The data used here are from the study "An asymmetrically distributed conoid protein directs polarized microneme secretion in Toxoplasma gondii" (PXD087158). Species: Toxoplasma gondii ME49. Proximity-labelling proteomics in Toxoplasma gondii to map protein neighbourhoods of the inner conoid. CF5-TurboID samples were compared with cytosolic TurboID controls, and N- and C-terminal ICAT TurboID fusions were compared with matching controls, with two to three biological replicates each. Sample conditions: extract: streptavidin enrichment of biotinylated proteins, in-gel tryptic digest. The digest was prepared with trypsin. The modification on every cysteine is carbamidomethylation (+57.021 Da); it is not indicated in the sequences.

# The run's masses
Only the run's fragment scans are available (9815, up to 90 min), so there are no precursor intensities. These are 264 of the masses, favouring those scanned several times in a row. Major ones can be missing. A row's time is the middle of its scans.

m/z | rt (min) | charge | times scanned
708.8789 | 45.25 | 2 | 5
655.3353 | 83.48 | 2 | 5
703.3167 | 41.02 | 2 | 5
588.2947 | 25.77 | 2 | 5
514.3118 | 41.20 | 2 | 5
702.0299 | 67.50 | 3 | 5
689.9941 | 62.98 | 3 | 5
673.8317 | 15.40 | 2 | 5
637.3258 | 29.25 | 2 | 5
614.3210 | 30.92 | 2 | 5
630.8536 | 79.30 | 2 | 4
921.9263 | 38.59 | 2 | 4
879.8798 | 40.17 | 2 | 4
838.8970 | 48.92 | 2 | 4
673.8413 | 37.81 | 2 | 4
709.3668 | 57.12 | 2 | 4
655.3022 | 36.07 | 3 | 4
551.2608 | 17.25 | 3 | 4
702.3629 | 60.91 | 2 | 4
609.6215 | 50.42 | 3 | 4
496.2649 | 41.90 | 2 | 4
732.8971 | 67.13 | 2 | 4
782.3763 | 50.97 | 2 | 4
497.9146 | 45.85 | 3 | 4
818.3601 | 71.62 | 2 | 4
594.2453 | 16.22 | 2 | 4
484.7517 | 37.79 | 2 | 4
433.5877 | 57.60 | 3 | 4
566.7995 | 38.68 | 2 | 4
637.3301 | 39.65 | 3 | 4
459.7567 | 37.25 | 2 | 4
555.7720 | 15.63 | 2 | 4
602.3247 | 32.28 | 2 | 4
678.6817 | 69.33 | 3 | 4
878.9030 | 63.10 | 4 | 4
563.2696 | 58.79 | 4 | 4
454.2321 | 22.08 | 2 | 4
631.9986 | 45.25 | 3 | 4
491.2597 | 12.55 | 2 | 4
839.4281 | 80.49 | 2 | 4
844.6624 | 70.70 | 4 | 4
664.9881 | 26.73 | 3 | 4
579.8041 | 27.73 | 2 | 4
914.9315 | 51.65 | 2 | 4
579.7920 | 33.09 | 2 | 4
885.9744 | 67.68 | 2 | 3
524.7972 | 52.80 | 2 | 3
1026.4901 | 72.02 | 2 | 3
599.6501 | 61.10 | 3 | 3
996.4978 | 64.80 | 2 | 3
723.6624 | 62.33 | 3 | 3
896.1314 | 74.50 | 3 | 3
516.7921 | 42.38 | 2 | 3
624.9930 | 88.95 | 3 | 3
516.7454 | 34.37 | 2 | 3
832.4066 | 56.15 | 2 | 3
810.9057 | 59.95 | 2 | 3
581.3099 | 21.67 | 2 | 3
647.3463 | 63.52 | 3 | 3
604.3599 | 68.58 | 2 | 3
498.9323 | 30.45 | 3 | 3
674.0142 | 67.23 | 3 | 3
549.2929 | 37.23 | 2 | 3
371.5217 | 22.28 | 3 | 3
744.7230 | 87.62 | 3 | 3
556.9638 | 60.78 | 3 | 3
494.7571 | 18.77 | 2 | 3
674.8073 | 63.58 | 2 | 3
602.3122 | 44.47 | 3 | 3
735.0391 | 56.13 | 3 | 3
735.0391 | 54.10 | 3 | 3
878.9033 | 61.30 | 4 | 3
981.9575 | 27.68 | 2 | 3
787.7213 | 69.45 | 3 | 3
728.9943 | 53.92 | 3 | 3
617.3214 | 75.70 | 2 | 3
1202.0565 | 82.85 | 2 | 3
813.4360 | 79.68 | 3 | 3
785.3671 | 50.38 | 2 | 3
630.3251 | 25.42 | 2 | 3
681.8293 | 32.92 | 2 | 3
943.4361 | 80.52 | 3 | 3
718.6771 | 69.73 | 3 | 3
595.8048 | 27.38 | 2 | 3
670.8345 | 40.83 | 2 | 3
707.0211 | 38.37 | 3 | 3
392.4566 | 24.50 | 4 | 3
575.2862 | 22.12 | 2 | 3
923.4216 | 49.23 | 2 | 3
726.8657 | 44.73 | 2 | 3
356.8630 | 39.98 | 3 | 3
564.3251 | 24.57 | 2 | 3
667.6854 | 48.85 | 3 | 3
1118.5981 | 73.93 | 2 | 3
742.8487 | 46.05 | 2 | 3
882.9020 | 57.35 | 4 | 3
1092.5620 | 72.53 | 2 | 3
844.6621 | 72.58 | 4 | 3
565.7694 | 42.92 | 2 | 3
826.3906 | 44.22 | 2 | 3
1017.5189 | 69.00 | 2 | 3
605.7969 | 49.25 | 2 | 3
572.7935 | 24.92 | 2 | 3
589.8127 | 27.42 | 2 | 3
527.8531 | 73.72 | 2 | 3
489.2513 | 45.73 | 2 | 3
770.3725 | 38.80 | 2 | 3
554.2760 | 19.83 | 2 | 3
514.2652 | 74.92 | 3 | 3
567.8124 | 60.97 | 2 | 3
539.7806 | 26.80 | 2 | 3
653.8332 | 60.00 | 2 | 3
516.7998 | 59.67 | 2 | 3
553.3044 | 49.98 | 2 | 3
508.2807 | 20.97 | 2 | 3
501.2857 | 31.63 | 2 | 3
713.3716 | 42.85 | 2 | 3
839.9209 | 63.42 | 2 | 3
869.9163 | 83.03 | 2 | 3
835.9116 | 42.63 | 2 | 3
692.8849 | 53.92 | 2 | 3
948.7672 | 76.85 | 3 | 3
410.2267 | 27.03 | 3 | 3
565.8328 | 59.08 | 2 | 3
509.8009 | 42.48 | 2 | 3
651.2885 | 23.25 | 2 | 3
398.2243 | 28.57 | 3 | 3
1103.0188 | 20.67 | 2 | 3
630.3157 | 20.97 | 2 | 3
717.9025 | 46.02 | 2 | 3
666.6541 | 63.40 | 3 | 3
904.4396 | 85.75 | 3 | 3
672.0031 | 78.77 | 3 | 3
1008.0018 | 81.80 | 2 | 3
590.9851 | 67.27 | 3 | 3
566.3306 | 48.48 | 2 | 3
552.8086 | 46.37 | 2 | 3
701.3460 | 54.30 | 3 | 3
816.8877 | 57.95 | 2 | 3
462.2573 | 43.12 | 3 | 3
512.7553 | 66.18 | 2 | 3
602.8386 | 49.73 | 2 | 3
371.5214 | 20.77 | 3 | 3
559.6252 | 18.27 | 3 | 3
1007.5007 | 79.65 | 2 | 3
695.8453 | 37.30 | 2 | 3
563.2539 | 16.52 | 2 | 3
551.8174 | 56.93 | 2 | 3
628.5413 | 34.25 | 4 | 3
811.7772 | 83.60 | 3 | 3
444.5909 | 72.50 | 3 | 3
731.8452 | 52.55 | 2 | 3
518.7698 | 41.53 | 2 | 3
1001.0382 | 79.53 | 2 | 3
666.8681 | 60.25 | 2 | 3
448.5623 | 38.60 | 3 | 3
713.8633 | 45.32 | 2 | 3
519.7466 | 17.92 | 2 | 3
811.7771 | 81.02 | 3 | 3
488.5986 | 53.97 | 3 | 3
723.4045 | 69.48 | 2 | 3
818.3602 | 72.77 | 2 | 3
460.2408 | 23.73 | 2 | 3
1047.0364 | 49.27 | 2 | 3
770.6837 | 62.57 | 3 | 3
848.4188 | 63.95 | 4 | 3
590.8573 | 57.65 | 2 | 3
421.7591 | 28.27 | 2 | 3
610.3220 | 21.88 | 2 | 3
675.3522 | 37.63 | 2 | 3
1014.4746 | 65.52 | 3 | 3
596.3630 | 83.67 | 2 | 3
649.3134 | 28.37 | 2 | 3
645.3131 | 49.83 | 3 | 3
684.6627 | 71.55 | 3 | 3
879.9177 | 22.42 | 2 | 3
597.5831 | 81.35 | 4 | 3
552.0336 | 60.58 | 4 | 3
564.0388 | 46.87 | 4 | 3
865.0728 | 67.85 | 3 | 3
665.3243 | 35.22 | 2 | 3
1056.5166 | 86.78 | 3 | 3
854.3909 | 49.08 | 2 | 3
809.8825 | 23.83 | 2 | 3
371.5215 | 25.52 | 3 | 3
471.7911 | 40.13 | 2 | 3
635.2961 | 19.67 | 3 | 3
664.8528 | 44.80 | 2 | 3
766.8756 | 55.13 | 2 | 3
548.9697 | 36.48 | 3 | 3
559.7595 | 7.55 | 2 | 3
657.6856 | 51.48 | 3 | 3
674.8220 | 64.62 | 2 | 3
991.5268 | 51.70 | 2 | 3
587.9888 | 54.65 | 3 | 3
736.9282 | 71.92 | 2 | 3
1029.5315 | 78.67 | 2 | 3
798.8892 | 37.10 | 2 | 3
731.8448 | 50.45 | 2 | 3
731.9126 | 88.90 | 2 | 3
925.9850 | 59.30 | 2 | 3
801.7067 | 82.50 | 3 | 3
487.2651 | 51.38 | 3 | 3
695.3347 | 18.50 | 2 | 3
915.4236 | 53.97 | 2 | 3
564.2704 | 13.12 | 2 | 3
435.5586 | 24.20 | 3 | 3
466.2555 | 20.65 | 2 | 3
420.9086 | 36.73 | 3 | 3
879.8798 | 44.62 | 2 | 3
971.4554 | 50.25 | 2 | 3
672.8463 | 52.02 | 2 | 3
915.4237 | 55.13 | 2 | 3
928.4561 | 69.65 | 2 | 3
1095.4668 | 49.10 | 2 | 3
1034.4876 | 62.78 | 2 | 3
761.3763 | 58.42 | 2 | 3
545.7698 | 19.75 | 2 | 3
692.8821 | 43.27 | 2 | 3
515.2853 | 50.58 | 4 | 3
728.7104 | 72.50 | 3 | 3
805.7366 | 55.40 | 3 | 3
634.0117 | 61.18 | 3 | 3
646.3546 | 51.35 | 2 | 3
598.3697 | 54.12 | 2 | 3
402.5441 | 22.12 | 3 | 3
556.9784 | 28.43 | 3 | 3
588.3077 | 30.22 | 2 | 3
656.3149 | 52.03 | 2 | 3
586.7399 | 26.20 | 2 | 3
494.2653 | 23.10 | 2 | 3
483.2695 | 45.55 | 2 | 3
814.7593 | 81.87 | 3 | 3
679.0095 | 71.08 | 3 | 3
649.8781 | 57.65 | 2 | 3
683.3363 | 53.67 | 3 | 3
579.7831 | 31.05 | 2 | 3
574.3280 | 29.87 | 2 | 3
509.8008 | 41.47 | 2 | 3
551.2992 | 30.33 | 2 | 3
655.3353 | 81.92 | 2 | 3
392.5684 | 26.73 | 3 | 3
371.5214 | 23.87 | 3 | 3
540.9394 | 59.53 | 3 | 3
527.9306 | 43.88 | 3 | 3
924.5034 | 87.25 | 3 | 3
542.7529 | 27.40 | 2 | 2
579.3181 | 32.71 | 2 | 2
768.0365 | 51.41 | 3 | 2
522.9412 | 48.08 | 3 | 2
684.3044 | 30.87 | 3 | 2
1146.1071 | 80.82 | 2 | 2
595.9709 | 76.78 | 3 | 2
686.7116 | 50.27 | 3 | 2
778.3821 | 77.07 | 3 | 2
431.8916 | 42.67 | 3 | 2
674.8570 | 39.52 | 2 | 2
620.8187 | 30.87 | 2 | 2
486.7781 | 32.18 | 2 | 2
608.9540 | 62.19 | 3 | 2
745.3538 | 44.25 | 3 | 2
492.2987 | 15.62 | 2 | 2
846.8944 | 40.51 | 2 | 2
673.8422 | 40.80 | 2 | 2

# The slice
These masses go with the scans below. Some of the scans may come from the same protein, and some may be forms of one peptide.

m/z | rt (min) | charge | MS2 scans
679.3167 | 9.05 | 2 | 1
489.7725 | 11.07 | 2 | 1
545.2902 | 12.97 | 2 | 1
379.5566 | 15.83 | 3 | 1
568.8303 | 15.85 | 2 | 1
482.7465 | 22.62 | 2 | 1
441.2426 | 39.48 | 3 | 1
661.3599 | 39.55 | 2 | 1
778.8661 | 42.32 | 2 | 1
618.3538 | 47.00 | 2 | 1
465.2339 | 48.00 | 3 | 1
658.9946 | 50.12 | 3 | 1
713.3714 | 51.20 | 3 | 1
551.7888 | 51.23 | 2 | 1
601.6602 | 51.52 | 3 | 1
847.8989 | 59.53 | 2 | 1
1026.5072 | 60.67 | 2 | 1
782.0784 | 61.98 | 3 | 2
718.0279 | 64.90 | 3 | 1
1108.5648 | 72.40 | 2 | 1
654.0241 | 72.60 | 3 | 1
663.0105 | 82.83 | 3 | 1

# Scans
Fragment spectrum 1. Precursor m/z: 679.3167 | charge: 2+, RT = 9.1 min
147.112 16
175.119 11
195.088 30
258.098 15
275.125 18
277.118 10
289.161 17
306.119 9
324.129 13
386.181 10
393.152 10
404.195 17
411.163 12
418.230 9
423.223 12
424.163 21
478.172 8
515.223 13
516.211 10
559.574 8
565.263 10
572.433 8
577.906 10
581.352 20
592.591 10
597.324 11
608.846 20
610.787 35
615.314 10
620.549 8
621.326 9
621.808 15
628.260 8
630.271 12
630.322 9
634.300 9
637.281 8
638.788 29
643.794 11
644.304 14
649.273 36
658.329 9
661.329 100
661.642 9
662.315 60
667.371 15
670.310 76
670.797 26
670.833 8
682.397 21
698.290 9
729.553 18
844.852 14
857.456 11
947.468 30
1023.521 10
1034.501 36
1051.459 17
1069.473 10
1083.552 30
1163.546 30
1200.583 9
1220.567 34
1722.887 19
Fragment annotation:
175.119,y(1)
289.161,y(2)
947.468,y(7)
1034.501,y(8)
1163.546,y(9)
1220.567,y(10)
610.787,y(10)++
195.088,b(2)
324.129,b(3)
411.163,b(4)
698.290,b(6)
1069.473,b(9)
306.119,b(3)-H2O
393.152,b(4)-H2O
1051.459,b(9)-H2O
670.310,precursor-H2O++
670.797,precursor-NH3++
Best candidate: HGESTWNKENR
Confidence: confident, 99%

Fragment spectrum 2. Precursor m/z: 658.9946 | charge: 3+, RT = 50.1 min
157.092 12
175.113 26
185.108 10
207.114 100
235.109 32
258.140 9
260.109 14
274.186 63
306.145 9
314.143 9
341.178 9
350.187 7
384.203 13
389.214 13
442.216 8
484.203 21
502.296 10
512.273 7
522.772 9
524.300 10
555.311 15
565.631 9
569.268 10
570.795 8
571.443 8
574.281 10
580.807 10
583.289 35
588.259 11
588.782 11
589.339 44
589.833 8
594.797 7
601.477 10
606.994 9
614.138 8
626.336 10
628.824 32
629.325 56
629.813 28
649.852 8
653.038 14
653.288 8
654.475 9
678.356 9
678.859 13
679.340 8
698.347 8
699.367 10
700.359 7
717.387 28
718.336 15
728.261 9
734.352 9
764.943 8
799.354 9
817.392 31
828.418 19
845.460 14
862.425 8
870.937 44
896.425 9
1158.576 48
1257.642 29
Fragment annotation:
274.186,y(2)
389.214,y(3)
502.296,y(4)
589.339,y(5)
717.387,y(6)
845.460,y(7)
1158.576,y(10)
1257.642,y(11)
629.325,y(11)++
870.937,y(15)++
235.109,b(2)
306.145,b(3)
718.336,b(6)
817.392,b(7)
699.367,y(6)-H2O
700.359,y(6)-NH3
350.187,y(6)-H2O++
828.418,y(7)-NH3
570.795,y(10)-H2O++
862.425,y(15)-NH3++
896.425,b(8)-H2O
207.114,a(2)
384.203,internal-FHV
Best candidate: SFAQFHVPTDQQSIDVR
Confidence: confident, 99%

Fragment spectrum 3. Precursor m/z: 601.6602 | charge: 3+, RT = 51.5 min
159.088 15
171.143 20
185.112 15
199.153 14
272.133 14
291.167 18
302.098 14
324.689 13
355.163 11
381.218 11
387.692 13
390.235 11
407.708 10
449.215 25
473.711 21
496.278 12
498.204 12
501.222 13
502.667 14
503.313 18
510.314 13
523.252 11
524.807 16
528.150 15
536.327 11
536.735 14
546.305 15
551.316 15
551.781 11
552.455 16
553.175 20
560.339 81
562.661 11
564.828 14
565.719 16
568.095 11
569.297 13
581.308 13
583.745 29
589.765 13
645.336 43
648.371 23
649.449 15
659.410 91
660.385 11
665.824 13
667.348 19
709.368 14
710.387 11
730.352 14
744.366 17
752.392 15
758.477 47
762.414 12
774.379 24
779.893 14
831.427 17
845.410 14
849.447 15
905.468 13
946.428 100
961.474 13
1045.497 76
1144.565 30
Fragment annotation:
291.167,y(3)
390.235,y(4)
560.339,y(6)
659.410,y(7)
758.477,y(8)
449.215,b(3)
645.336,b(5)
774.379,b(6)
387.692,b(6)++
946.428,b(8)
1045.497,b(9)
523.252,b(9)++
1144.565,b(10)
302.098,internal-EGD
Best candidate: RYEPVEGDVVVGIVSGK
Confidence: confident, 99%
Apparently also in the isolation window: IKVEWNDASNPSLGFK, 3+, precursor 602.31. Ions: y(5) 551.316, y(6) 648.371, y(7) 762.414, y(8) 849.447

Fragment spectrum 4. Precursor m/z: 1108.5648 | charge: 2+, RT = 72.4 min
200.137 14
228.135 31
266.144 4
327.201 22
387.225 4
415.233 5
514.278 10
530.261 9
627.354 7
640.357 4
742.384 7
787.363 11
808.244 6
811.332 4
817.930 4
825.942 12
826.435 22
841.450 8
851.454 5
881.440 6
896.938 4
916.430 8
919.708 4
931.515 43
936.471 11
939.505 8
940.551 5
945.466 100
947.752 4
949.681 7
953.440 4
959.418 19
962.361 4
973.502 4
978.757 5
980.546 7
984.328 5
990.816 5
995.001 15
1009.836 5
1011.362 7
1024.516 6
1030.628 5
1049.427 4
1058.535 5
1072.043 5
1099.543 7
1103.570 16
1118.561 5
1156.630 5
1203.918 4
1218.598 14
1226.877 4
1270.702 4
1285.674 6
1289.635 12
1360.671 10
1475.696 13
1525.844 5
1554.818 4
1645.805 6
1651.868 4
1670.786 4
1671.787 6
Fragment annotation:
931.515,y(9)
1103.570,y(11)
1218.598,y(12)
1289.635,y(13)
1360.671,y(14)
1475.696,y(15)
1645.805,y(17)
896.938,y(18)++
945.466,y(19)++
995.001,y(20)++
228.135,b(2)
327.201,b(3)
200.137,a(2)
415.233,internal-PFGL
530.261,internal-PFGLD
Best candidate: NIVPFGLDAADGDPSLSATTVR
Confidence: fairly confident, 90%

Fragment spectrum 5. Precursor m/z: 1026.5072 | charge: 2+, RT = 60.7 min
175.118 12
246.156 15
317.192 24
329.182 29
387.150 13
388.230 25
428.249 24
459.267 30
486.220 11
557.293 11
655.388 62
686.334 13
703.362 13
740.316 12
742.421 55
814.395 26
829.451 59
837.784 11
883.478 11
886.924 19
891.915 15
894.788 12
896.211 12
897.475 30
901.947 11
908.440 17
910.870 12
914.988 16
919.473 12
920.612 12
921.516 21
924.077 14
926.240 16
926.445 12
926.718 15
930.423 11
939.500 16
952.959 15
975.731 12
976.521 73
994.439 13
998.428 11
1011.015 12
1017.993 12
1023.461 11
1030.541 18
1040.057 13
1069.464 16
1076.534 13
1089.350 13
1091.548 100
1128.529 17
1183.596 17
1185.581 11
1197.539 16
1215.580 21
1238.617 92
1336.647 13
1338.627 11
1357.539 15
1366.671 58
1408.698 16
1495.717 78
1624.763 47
Fragment annotation:
175.118,y(1)
246.156,y(2)
317.192,y(3)
388.230,y(4)
459.267,y(5)
655.388,y(7)
742.421,y(8)
829.451,y(9)
976.521,y(10)
1091.548,y(11)
1238.617,y(12)
1366.671,y(13)
1495.717,y(14)
1624.763,y(15)
926.445,y(17)++
329.182,b(3)
428.249,b(4)
557.293,b(5)
686.334,b(6)
814.395,b(7)
1017.993,precursor-NH3++
387.150,internal-EEQ
486.220,internal-QVEE
Best candidate: LSQVEEQFDFSSPVAAAAR
Confidence: confident, 99%

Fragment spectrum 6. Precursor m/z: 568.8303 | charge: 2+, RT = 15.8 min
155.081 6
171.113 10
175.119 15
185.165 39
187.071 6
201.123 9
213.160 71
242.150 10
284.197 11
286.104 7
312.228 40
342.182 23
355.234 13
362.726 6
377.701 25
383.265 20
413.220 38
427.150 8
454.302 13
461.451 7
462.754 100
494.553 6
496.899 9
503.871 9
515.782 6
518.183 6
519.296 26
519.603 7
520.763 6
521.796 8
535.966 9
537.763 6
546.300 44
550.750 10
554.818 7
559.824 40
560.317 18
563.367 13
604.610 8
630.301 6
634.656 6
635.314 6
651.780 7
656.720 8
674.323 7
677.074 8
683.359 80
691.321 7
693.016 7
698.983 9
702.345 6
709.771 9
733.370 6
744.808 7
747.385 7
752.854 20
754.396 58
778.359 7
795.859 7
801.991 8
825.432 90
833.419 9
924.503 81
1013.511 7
Fragment annotation:
175.119,y(1)
546.300,y(5)
683.359,y(6)
342.182,y(6)++
754.396,y(7)
377.701,y(7)++
825.432,y(8)
413.220,y(8)++
924.503,y(9)
462.754,y(9)++
519.296,y(10)++
213.160,b(2)
312.228,b(3)
383.265,b(4)
454.302,b(5)
185.165,a(2)
559.824,precursor-H2O++
560.317,precursor-NH3++
171.113,internal-VA
201.123,internal-SL
242.150,internal-VAA
284.197,internal-LVA
355.234,internal-LVAA
Best candidate: VLVAAHGNSLR
Confidence: confident, 99%

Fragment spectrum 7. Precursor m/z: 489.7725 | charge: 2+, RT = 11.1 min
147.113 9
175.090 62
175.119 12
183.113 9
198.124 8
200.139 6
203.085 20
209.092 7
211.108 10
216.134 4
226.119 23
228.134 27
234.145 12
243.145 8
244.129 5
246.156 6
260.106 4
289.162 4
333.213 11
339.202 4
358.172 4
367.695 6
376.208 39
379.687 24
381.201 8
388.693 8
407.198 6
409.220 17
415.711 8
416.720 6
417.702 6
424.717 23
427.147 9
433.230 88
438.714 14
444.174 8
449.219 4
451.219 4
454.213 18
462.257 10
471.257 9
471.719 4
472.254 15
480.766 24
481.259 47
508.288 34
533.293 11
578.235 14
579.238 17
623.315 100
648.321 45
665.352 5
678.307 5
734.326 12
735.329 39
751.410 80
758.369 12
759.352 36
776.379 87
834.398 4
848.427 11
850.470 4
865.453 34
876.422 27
Fragment annotation:
175.119,y(1)
246.156,y(2)
409.220,y(3)
508.288,y(4)
623.315,y(5)
751.410,y(6)
376.208,y(6)++
865.453,y(7)
433.230,y(7)++
228.134,b(2)
471.257,b(4)
367.695,y(6)-NH3++
848.427,y(7)-NH3
424.717,y(7)-NH3++
211.108,b(2)-NH3
339.202,b(3)-NH3
200.139,a(2)
480.766,precursor-H2O++
481.259,precursor-NH3++
216.134,internal-KD-CO
243.145,internal-NK
244.129,internal-KD
358.172,internal-NKD
Best candidate: INKDVYAR
Confidence: confident, 99%

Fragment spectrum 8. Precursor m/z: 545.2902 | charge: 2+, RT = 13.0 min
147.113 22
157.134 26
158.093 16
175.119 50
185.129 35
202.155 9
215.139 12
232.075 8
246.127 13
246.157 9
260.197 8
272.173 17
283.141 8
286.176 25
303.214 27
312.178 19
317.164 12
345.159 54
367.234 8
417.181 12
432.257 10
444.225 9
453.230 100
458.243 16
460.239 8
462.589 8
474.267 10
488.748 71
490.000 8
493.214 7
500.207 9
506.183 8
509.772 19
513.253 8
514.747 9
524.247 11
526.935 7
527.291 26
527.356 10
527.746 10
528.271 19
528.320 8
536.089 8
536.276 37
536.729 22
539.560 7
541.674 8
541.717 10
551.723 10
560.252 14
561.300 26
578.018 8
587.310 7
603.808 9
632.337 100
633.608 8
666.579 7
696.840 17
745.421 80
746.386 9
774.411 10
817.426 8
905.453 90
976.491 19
Fragment annotation:
175.119,y(1)
303.214,y(2)
432.257,y(3)
561.300,y(4)
632.337,y(5)
745.421,y(6)
905.453,y(7)
453.230,y(7)++
976.491,y(8)
488.748,y(8)++
185.129,b(2)
345.159,b(3)
458.243,b(4)
158.093,y(1)-NH3
444.225,y(7)-H2O++
157.134,a(2)
317.164,a(3)
232.075,internal-AC
Best candidate: LACLAEEKR
Confidence: confident, 99%

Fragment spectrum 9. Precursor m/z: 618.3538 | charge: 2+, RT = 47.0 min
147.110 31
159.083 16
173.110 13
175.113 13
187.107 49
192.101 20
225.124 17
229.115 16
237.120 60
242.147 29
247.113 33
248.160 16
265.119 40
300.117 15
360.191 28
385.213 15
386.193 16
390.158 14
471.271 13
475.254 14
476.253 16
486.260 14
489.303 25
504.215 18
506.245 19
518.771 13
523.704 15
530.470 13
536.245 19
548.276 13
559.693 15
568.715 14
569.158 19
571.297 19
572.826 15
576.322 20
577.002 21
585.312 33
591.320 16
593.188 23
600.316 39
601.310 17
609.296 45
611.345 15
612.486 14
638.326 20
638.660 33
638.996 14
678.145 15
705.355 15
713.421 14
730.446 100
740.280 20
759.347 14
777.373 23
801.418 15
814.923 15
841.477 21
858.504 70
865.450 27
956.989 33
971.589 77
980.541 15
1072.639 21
Fragment annotation:
248.160,y(2)
489.303,y(4)
730.446,y(6)
858.504,y(7)
971.589,y(8)
1072.639,y(9)
265.119,b(2)
713.421,y(6)-NH3
841.477,y(7)-NH3
360.191,b(3)-H2O
Best candidate: YTIQLQQLTK
Confidence: confident, 99%

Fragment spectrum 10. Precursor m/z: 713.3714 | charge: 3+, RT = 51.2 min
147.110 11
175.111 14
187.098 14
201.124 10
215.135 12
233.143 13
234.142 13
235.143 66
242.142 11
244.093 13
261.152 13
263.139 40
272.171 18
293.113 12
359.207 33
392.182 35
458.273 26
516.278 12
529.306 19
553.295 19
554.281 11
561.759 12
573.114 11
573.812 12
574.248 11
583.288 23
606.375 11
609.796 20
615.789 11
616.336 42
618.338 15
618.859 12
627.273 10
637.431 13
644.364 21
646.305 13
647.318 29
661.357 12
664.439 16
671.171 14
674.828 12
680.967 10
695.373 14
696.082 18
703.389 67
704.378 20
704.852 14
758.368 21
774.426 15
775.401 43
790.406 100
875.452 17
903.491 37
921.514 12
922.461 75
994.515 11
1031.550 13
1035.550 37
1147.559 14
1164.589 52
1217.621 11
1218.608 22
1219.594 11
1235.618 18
Fragment annotation:
272.171,y(2)
359.207,y(3)
458.273,y(4)
529.306,y(5)
616.336,y(6)
790.406,y(8)
903.491,y(9)
1031.550,y(11)
516.278,y(11)++
1217.621,y(13)
774.426,b(7)
554.281,b(10)++
1164.589,b(11)
1235.618,b(12)
1147.559,b(11)-NH3
1218.608,b(12)-NH3
609.796,b(12)-NH3++
244.093,internal-GEG
Best candidate: QIHPGQLFGEGALSSSAVSPR
Confidence: confident, 99%

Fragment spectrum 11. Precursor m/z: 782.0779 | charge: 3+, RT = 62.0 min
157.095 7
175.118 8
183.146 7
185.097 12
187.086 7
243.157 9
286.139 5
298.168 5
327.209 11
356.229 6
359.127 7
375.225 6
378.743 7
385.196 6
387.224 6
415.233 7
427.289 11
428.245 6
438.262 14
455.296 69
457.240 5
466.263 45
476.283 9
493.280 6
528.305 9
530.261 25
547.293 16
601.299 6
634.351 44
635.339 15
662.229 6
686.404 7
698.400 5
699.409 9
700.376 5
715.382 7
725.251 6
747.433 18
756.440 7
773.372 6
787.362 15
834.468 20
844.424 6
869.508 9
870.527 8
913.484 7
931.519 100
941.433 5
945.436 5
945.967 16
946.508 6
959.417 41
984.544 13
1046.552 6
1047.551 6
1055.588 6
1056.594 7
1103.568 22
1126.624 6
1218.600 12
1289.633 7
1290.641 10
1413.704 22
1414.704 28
Relative to scan 4, this peptide measures about 128.10 Da heavier. The peaks in common include scan 4's y(9), y(11), y(12) and y(13). Shifted by that mass: that scan's b(2) to 356.229 (b(3) here), b(3) to 455.296 (b(4) here).
Fragment annotation:
175.118,y(1)
476.283,y(4)
634.351,y(6)
747.433,y(7)
834.468,y(8)
931.519,y(9)
466.263,y(9)++
1046.552,y(10)
1103.568,y(11)
1218.600,y(12)
1289.633,y(13)
356.229,b(3)
455.296,b(4)
756.440,b(7)
984.544,b(9)
1055.588,b(10)
1126.624,b(11)
1413.704,b(14)
286.139,internal-GLD
415.233,internal-PFGL
530.261,internal-PFGLD
601.299,internal-PFGLDA
1047.551,y(10) isotope
1056.594,b(10) isotope
1290.641,y(13) isotope
1414.704,b(14) isotope
Best candidate: KNIVPFGLDAADGDPSLSATTVR
Confidence: confident, 99%

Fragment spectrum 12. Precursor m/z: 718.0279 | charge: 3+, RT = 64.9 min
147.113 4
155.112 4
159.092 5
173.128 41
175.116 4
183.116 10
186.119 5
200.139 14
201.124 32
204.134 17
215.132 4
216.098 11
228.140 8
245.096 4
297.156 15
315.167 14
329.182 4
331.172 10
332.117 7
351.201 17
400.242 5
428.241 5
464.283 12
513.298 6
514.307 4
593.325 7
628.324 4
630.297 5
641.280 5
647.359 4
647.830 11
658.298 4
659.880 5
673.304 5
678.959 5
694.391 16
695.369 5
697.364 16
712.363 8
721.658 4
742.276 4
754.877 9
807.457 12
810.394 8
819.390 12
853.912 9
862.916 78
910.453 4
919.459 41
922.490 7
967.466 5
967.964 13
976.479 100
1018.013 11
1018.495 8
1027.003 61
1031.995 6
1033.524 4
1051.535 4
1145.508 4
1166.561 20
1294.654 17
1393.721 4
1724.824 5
Fragment annotation:
147.113,y(1)
204.134,y(2)
351.201,y(3)
464.283,y(4)
593.325,y(5)
807.457,y(7)
922.490,y(8)
1051.535,y(9)
1166.561,y(10)
1294.654,y(11)
647.830,y(11)++
1393.721,y(12)
697.364,y(12)++
754.877,y(13)++
1724.824,y(15)
862.916,y(15)++
919.459,y(16)++
976.479,y(17)++
1027.003,y(18)++
201.124,b(2)
315.167,b(3)
673.304,b(12)++
1033.524,y(9)-H2O
810.394,y(14)-H2O++
853.912,y(15)-H2O++
910.453,y(16)-H2O++
967.466,y(17)-H2O++
967.964,y(17)-NH3++
1018.495,y(18)-NH3++
183.116,b(2)-H2O
297.156,b(3)-H2O
173.128,a(2)
216.098,internal-TN
329.182,internal-TNL
Best candidate: VTNLSEDVKDEDLTELFGK
Confidence: confident, 99%

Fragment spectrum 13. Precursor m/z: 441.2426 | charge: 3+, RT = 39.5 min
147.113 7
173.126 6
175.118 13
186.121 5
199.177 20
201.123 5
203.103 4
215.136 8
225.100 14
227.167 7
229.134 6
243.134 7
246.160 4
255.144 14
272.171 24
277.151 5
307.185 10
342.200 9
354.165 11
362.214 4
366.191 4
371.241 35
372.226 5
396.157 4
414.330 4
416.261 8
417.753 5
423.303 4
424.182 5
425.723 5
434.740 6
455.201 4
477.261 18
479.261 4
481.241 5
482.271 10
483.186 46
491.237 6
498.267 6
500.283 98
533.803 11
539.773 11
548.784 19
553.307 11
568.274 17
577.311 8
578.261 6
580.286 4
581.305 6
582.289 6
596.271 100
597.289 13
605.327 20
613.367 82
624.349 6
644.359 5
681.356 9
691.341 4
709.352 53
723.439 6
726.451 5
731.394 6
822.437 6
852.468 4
Fragment annotation:
175.118,y(1)
272.171,y(2)
371.241,y(3)
186.121,y(3)++
500.283,y(4)
613.367,y(5)
307.185,y(5)++
726.451,y(6)
225.100,b(2)
483.186,b(4)
596.271,b(5)
709.352,b(6)
822.437,b(7)
255.144,y(2)-NH3
482.271,y(4)-H2O
578.261,b(5)-H2O
691.341,b(6)-H2O
568.274,a(5)
681.356,a(6)
243.134,internal-EI
342.200,internal-IEV
Best candidate: SHEEIIIEVPR
Confidence: confident, 99%

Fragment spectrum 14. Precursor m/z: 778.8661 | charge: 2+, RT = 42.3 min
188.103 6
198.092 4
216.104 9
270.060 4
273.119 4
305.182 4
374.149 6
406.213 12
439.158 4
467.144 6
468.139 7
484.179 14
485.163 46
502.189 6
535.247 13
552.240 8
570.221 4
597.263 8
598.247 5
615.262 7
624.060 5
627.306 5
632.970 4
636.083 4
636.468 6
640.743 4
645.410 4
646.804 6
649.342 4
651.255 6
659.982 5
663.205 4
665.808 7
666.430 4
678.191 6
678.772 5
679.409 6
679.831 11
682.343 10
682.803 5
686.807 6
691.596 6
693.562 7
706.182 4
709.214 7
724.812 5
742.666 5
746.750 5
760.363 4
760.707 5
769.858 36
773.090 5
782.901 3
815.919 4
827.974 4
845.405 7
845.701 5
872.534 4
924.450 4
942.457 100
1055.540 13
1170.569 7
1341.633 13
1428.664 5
Fragment annotation:
305.182,y(3)
682.343,y(6)
845.405,y(7)
942.457,y(8)
1055.540,y(9)
1170.569,y(10)
1341.633,y(12)
1428.664,y(13)
273.119,b(3)
502.189,b(5)
924.450,y(8)-H2O
484.179,b(5)-H2O
485.163,b(5)-NH3
597.263,b(6)-H2O
598.247,b(6)-NH3
188.103,a(2)
769.858,precursor-H2O++
Best candidate: QSGNDIPYFETSAK
Confidence: confident, 99%

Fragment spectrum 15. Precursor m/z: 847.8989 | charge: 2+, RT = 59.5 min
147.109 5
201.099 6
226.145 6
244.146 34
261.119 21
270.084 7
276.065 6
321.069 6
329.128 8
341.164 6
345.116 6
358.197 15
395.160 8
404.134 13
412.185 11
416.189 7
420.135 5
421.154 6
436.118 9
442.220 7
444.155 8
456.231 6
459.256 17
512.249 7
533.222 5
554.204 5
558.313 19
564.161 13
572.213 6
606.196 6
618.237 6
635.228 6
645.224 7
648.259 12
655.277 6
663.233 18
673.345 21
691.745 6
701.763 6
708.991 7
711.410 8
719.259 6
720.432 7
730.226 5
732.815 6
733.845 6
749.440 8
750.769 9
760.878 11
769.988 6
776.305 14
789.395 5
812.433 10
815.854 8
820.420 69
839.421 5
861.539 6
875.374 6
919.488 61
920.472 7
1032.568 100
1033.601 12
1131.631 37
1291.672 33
Fragment annotation:
459.256,y(4)
673.345,y(6)
820.420,y(7)
919.488,y(8)
1032.568,y(9)
1131.631,y(10)
1291.672,y(11)
564.161,b(5)
776.305,b(7)
875.374,b(8)
276.065,internal-DC
321.069,internal-CC
420.135,internal-CCV
533.222,internal-CCVL
Best candidate: GADCCVLVFDVTNPK
Confidence: confident, 99%

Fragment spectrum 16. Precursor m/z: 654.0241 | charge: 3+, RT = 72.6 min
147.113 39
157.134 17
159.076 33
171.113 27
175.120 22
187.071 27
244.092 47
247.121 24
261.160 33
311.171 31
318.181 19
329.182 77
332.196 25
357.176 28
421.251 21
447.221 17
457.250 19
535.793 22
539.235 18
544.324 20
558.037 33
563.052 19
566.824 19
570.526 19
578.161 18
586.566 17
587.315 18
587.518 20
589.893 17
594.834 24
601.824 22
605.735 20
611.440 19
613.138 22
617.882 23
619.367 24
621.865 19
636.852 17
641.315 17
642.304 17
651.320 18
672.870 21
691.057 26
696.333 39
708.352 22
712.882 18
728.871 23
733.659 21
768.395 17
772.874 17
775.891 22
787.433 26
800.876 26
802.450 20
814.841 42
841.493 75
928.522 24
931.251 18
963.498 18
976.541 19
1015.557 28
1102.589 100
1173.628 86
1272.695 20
Fragment annotation:
147.113,y(1)
544.324,y(4)
841.493,y(7)
421.251,y(7)++
928.522,y(8)
1015.557,y(9)
1102.589,y(10)
1173.628,y(11)
587.315,y(11)++
1272.695,y(12)
636.852,y(12)++
802.450,y(15)++
187.071,b(2)
244.092,b(3)
357.176,b(4)
787.433,b(8)
768.395,b(16)-H2O++
159.076,a(2)
329.182,a(4)
318.181,internal-GLF
332.196,internal-FLA
Best candidate: ADGLFLAVASSSPTVHIFK
Confidence: confident, 99%

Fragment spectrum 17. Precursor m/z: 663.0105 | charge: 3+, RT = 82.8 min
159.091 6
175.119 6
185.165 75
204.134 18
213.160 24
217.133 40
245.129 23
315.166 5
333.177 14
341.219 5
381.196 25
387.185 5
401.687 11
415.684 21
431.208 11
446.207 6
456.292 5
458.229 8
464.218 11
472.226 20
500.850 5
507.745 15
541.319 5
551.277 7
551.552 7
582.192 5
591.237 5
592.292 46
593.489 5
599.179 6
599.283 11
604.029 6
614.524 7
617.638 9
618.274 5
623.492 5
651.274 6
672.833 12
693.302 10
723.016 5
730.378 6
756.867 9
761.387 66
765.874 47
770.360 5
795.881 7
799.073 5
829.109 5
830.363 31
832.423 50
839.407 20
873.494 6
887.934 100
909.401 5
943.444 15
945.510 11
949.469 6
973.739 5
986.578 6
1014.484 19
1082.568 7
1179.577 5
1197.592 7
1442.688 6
Fragment annotation:
204.134,y(2)
333.177,y(3)
464.218,y(4)
761.387,y(7)
381.196,y(7)++
832.423,y(8)
945.510,y(9)
1082.568,y(10)
1197.592,y(11)
672.833,y(12)++
765.874,y(13)++
839.407,y(14)++
887.934,y(15)++
592.292,y(15)+++
213.160,b(2)
315.166,y(3)-H2O
446.207,y(4)-H2O
1179.577,y(11)-H2O
756.867,y(13)-H2O++
185.165,a(2)
217.133,internal-PF-CO
245.129,internal-PF
431.208,internal-PFW
693.302,internal-PFWFD
830.363,internal-PFWFDH
159.091,W immonium
Best candidate: VLPFWFDHIAPSIMEGK
Confidence: confident, 99%

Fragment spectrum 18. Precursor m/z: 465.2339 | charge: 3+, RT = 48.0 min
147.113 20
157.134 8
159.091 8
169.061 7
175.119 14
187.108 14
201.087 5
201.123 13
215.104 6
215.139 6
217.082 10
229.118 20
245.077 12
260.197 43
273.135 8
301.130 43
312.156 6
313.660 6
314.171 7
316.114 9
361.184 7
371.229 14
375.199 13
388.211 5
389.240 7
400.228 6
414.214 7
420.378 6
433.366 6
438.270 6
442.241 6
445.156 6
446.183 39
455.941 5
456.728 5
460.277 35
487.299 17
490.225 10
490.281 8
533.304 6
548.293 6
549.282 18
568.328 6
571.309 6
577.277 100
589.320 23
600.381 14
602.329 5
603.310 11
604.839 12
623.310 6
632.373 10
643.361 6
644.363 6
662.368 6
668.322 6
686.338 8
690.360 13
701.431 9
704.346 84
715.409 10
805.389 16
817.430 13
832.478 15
Fragment annotation:
147.113,y(1)
260.197,y(2)
389.240,y(3)
460.277,y(4)
589.320,y(5)
704.346,y(6)
817.430,y(7)
301.130,b(2)
577.277,b(4)
690.360,b(5)
805.389,b(6)
371.229,y(3)-H2O
571.309,y(5)-H2O
686.338,y(6)-H2O
446.183,b(3)-H2O
273.135,a(2)
549.282,a(4)
662.368,a(5)
201.087,internal-EA
201.123,internal-LD-CO
217.082,internal-DE-CO
229.118,internal-LD
245.077,internal-DE
314.171,internal-AEL
316.114,internal-DEA
445.156,internal-DEAE
Best candidate: HYYLLDEAELK
Confidence: fairly confident, 90%

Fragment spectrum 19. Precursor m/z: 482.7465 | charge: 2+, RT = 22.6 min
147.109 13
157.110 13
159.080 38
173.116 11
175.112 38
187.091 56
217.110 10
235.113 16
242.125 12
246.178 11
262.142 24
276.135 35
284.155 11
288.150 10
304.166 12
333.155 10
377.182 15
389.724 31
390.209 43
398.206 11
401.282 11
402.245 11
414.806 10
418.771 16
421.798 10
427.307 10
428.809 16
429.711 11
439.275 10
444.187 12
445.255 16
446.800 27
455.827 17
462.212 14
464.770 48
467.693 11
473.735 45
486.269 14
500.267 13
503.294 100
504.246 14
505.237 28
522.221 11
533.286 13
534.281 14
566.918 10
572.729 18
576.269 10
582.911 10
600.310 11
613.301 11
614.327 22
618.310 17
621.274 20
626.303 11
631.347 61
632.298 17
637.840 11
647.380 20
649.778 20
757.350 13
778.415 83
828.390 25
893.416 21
Fragment annotation:
390.209,y(3)
503.294,y(4)
631.347,y(5)
778.415,y(6)
157.110,y(1)-H2O
486.269,y(4)-NH3
614.327,y(5)-NH3
444.187,b(4)-H2O
473.735,precursor-H2O++
504.246,internal-DFQI
Best candidate: ADFQIQSR
Confidence: confident, 99%

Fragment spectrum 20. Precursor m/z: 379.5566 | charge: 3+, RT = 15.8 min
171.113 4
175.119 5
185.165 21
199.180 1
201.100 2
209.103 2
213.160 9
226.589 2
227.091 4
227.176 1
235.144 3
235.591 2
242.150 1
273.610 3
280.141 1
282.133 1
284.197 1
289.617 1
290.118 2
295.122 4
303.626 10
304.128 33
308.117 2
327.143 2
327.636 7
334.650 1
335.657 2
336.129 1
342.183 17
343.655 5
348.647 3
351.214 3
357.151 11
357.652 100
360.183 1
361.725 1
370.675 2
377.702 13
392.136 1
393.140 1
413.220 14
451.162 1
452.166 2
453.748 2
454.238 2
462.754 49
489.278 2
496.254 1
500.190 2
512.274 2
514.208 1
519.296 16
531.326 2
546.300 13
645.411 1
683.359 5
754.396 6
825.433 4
The same neutral mass as scan 6, at another charge and at about the same time. Shared peaks include scan 6's y(6), y(6)++, y(7), y(7)++, y(8), y(8)++, y(9)++ and y(10)++.
Fragment annotation:
175.119,y(1)
489.278,y(4)
546.300,y(5)
683.359,y(6)
342.183,y(6)++
754.396,y(7)
377.702,y(7)++
825.433,y(8)
413.220,y(8)++
462.754,y(9)++
519.296,y(10)++
213.160,b(2)
453.748,y(9)-H2O++
454.238,y(9)-NH3++
185.165,a(2)
171.113,internal-VA
209.103,internal-AH
242.150,internal-VAA
280.141,internal-AAH
284.197,internal-LVA
Best candidate: VLVAAHGNSLR
Confidence: confident, 99%

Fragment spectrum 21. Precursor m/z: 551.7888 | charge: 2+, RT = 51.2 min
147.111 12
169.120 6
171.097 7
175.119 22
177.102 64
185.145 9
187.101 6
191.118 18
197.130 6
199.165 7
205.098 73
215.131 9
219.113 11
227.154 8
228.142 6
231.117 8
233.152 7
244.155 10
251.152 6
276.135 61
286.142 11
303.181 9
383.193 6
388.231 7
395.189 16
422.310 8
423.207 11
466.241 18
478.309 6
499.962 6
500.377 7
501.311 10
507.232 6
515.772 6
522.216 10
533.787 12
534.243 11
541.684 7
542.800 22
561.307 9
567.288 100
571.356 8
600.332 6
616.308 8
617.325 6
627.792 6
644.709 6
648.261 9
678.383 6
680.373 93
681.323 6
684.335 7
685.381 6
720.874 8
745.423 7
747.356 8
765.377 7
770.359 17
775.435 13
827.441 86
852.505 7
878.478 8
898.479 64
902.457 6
Fragment annotation:
175.119,y(1)
303.181,y(2)
466.241,y(3)
567.288,y(4)
680.373,y(5)
827.441,y(6)
898.479,y(7)
205.098,b(2)
276.135,b(3)
423.207,b(4)
177.102,a(2)
191.118,internal-FA-CO
219.113,internal-FA
Best candidate: GFAFITYQR
Confidence: confident, 99%

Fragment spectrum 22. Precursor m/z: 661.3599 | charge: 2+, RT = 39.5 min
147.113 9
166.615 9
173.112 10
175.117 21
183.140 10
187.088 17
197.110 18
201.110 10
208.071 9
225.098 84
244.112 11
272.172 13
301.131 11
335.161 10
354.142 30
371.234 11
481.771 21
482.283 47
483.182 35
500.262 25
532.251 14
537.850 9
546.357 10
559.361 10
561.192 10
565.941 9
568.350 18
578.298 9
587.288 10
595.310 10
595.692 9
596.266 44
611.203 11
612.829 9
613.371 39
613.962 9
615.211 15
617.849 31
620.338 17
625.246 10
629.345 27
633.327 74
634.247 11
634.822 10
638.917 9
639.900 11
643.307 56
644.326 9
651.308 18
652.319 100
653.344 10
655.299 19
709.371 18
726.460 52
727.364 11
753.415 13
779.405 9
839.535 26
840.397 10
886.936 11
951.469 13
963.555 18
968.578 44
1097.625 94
The same neutral mass as scan 13, at another charge and at about the same time. Recurring here: that scan's b(2), b(4), b(5), y(1), y(2), y(3), y(5) and y(6).
Fragment annotation:
175.117,y(1)
272.172,y(2)
371.234,y(3)
613.371,y(5)
726.460,y(6)
839.535,y(7)
968.578,y(8)
1097.625,y(9)
617.849,y(10)++
225.098,b(2)
354.142,b(3)
483.182,b(4)
596.266,b(5)
951.469,b(8)
Best candidate: SHEEIIIEVPR
Confidence: confident, 99%

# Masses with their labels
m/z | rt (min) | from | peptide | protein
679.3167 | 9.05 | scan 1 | HGESTWNKENR | PGMII
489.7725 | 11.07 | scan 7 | INKDVYAR | Eukaryotic translation initiation factor 3 subunit G (A0A125YLN3)
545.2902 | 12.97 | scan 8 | LACLAEEKR | ALV9
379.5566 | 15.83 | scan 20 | VLVAAHGNSLR | PGMII
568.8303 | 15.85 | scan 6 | VLVAAHGNSLR | PGMII
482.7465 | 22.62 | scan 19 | ADFQIQSR | WD domain, G-beta repeat-containing protein (S8GHD4)
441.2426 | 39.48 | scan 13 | SHEEIIIEVPR | Eukaryotic translation initiation factor 3 subunit G (A0A125YLN3)
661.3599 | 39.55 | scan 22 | SHEEIIIEVPR | Eukaryotic translation initiation factor 3 subunit G (A0A125YLN3)
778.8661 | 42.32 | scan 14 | QSGNDIPYFETSAK | RAB7
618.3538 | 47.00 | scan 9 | YTIQLQQLTK | ALV9
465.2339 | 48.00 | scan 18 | HYYLLDEAELK | PGMII
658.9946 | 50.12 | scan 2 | SFAQFHVPTDQQSIDVR | WD domain, G-beta repeat-containing protein (S8GHD4)
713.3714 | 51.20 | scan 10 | QIHPGQLFGEGALSSSAVSPR | ALV9
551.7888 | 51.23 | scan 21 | GFAFITYQR | Eukaryotic translation initiation factor 3 subunit G (A0A125YLN3)
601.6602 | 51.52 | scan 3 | RYEPVEGDVVVGIVSGK | Exosomal 3'-5' exoribonuclease complex subunit, putative (S8G320)
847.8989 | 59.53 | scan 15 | GADCCVLVFDVTNPK | RAB7
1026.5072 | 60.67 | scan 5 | LSQVEEQFDFSSPVAAAAR | Exosomal 3'-5' exoribonuclease complex subunit, putative (S8G320)
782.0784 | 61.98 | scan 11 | KNIVPFGLDAADGDPSLSATTVR | Eukaryotic translation initiation factor 3 subunit G (A0A125YLN3)
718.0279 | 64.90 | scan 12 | VTNLSEDVKDEDLTELFGK | Eukaryotic translation initiation factor 3 subunit G (A0A125YLN3)
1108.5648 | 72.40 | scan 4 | NIVPFGLDAADGDPSLSATTVR | Eukaryotic translation initiation factor 3 subunit G (A0A125YLN3)
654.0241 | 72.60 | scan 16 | ADGLFLAVASSSPTVHIFK | WD domain, G-beta repeat-containing protein (S8GHD4)
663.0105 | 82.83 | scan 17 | VLPFWFDHIAPSIMEGK | PGMII

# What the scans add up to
- Scans 1, 6, 17, 18 and 20: 4 peptides of Phosphoglycerate mutase (PGMII, S8GJT7). These scans cover residues 100-110, 250-266, 268-278 and 316-326 of its 339 residues.
- Scans 2, 16 and 19: 3 peptides of WD domain, G-beta repeat-containing protein (TGME49_288600, S8GHD4). These scans cover residues 413-431, 554-570 and 626-633 of its 656 residues.
- Scans 3 and 5: 2 peptides of Exosomal 3'-5' exoribonuclease complex subunit, putative (TGME49_312400, S8G320). These scans cover residues 226-244 and 281-297 of its 458 residues.
- Scans 4, 7, 11, 12, 13, 21 and 22: 6 peptides of Eukaryotic translation initiation factor 3 subunit G (TGME49_294670, A0A125YLN3). These scans cover residues 67-108, 198-216 and 236-244 of its 277 residues.
- Scans 8, 9 and 10: 3 peptides of Alveolin domain containing intermediate filament IMC14 (ALV9, A0A125YGR4). These scans cover residues 447-467, 502-510 and 697-706 of its 733 residues.
- Scans 14 and 15: 2 peptides of GTPase RAB7 (RAB7, A0A125YNJ9). These scans cover residues 302-316 and 368-381 of its 432 residues.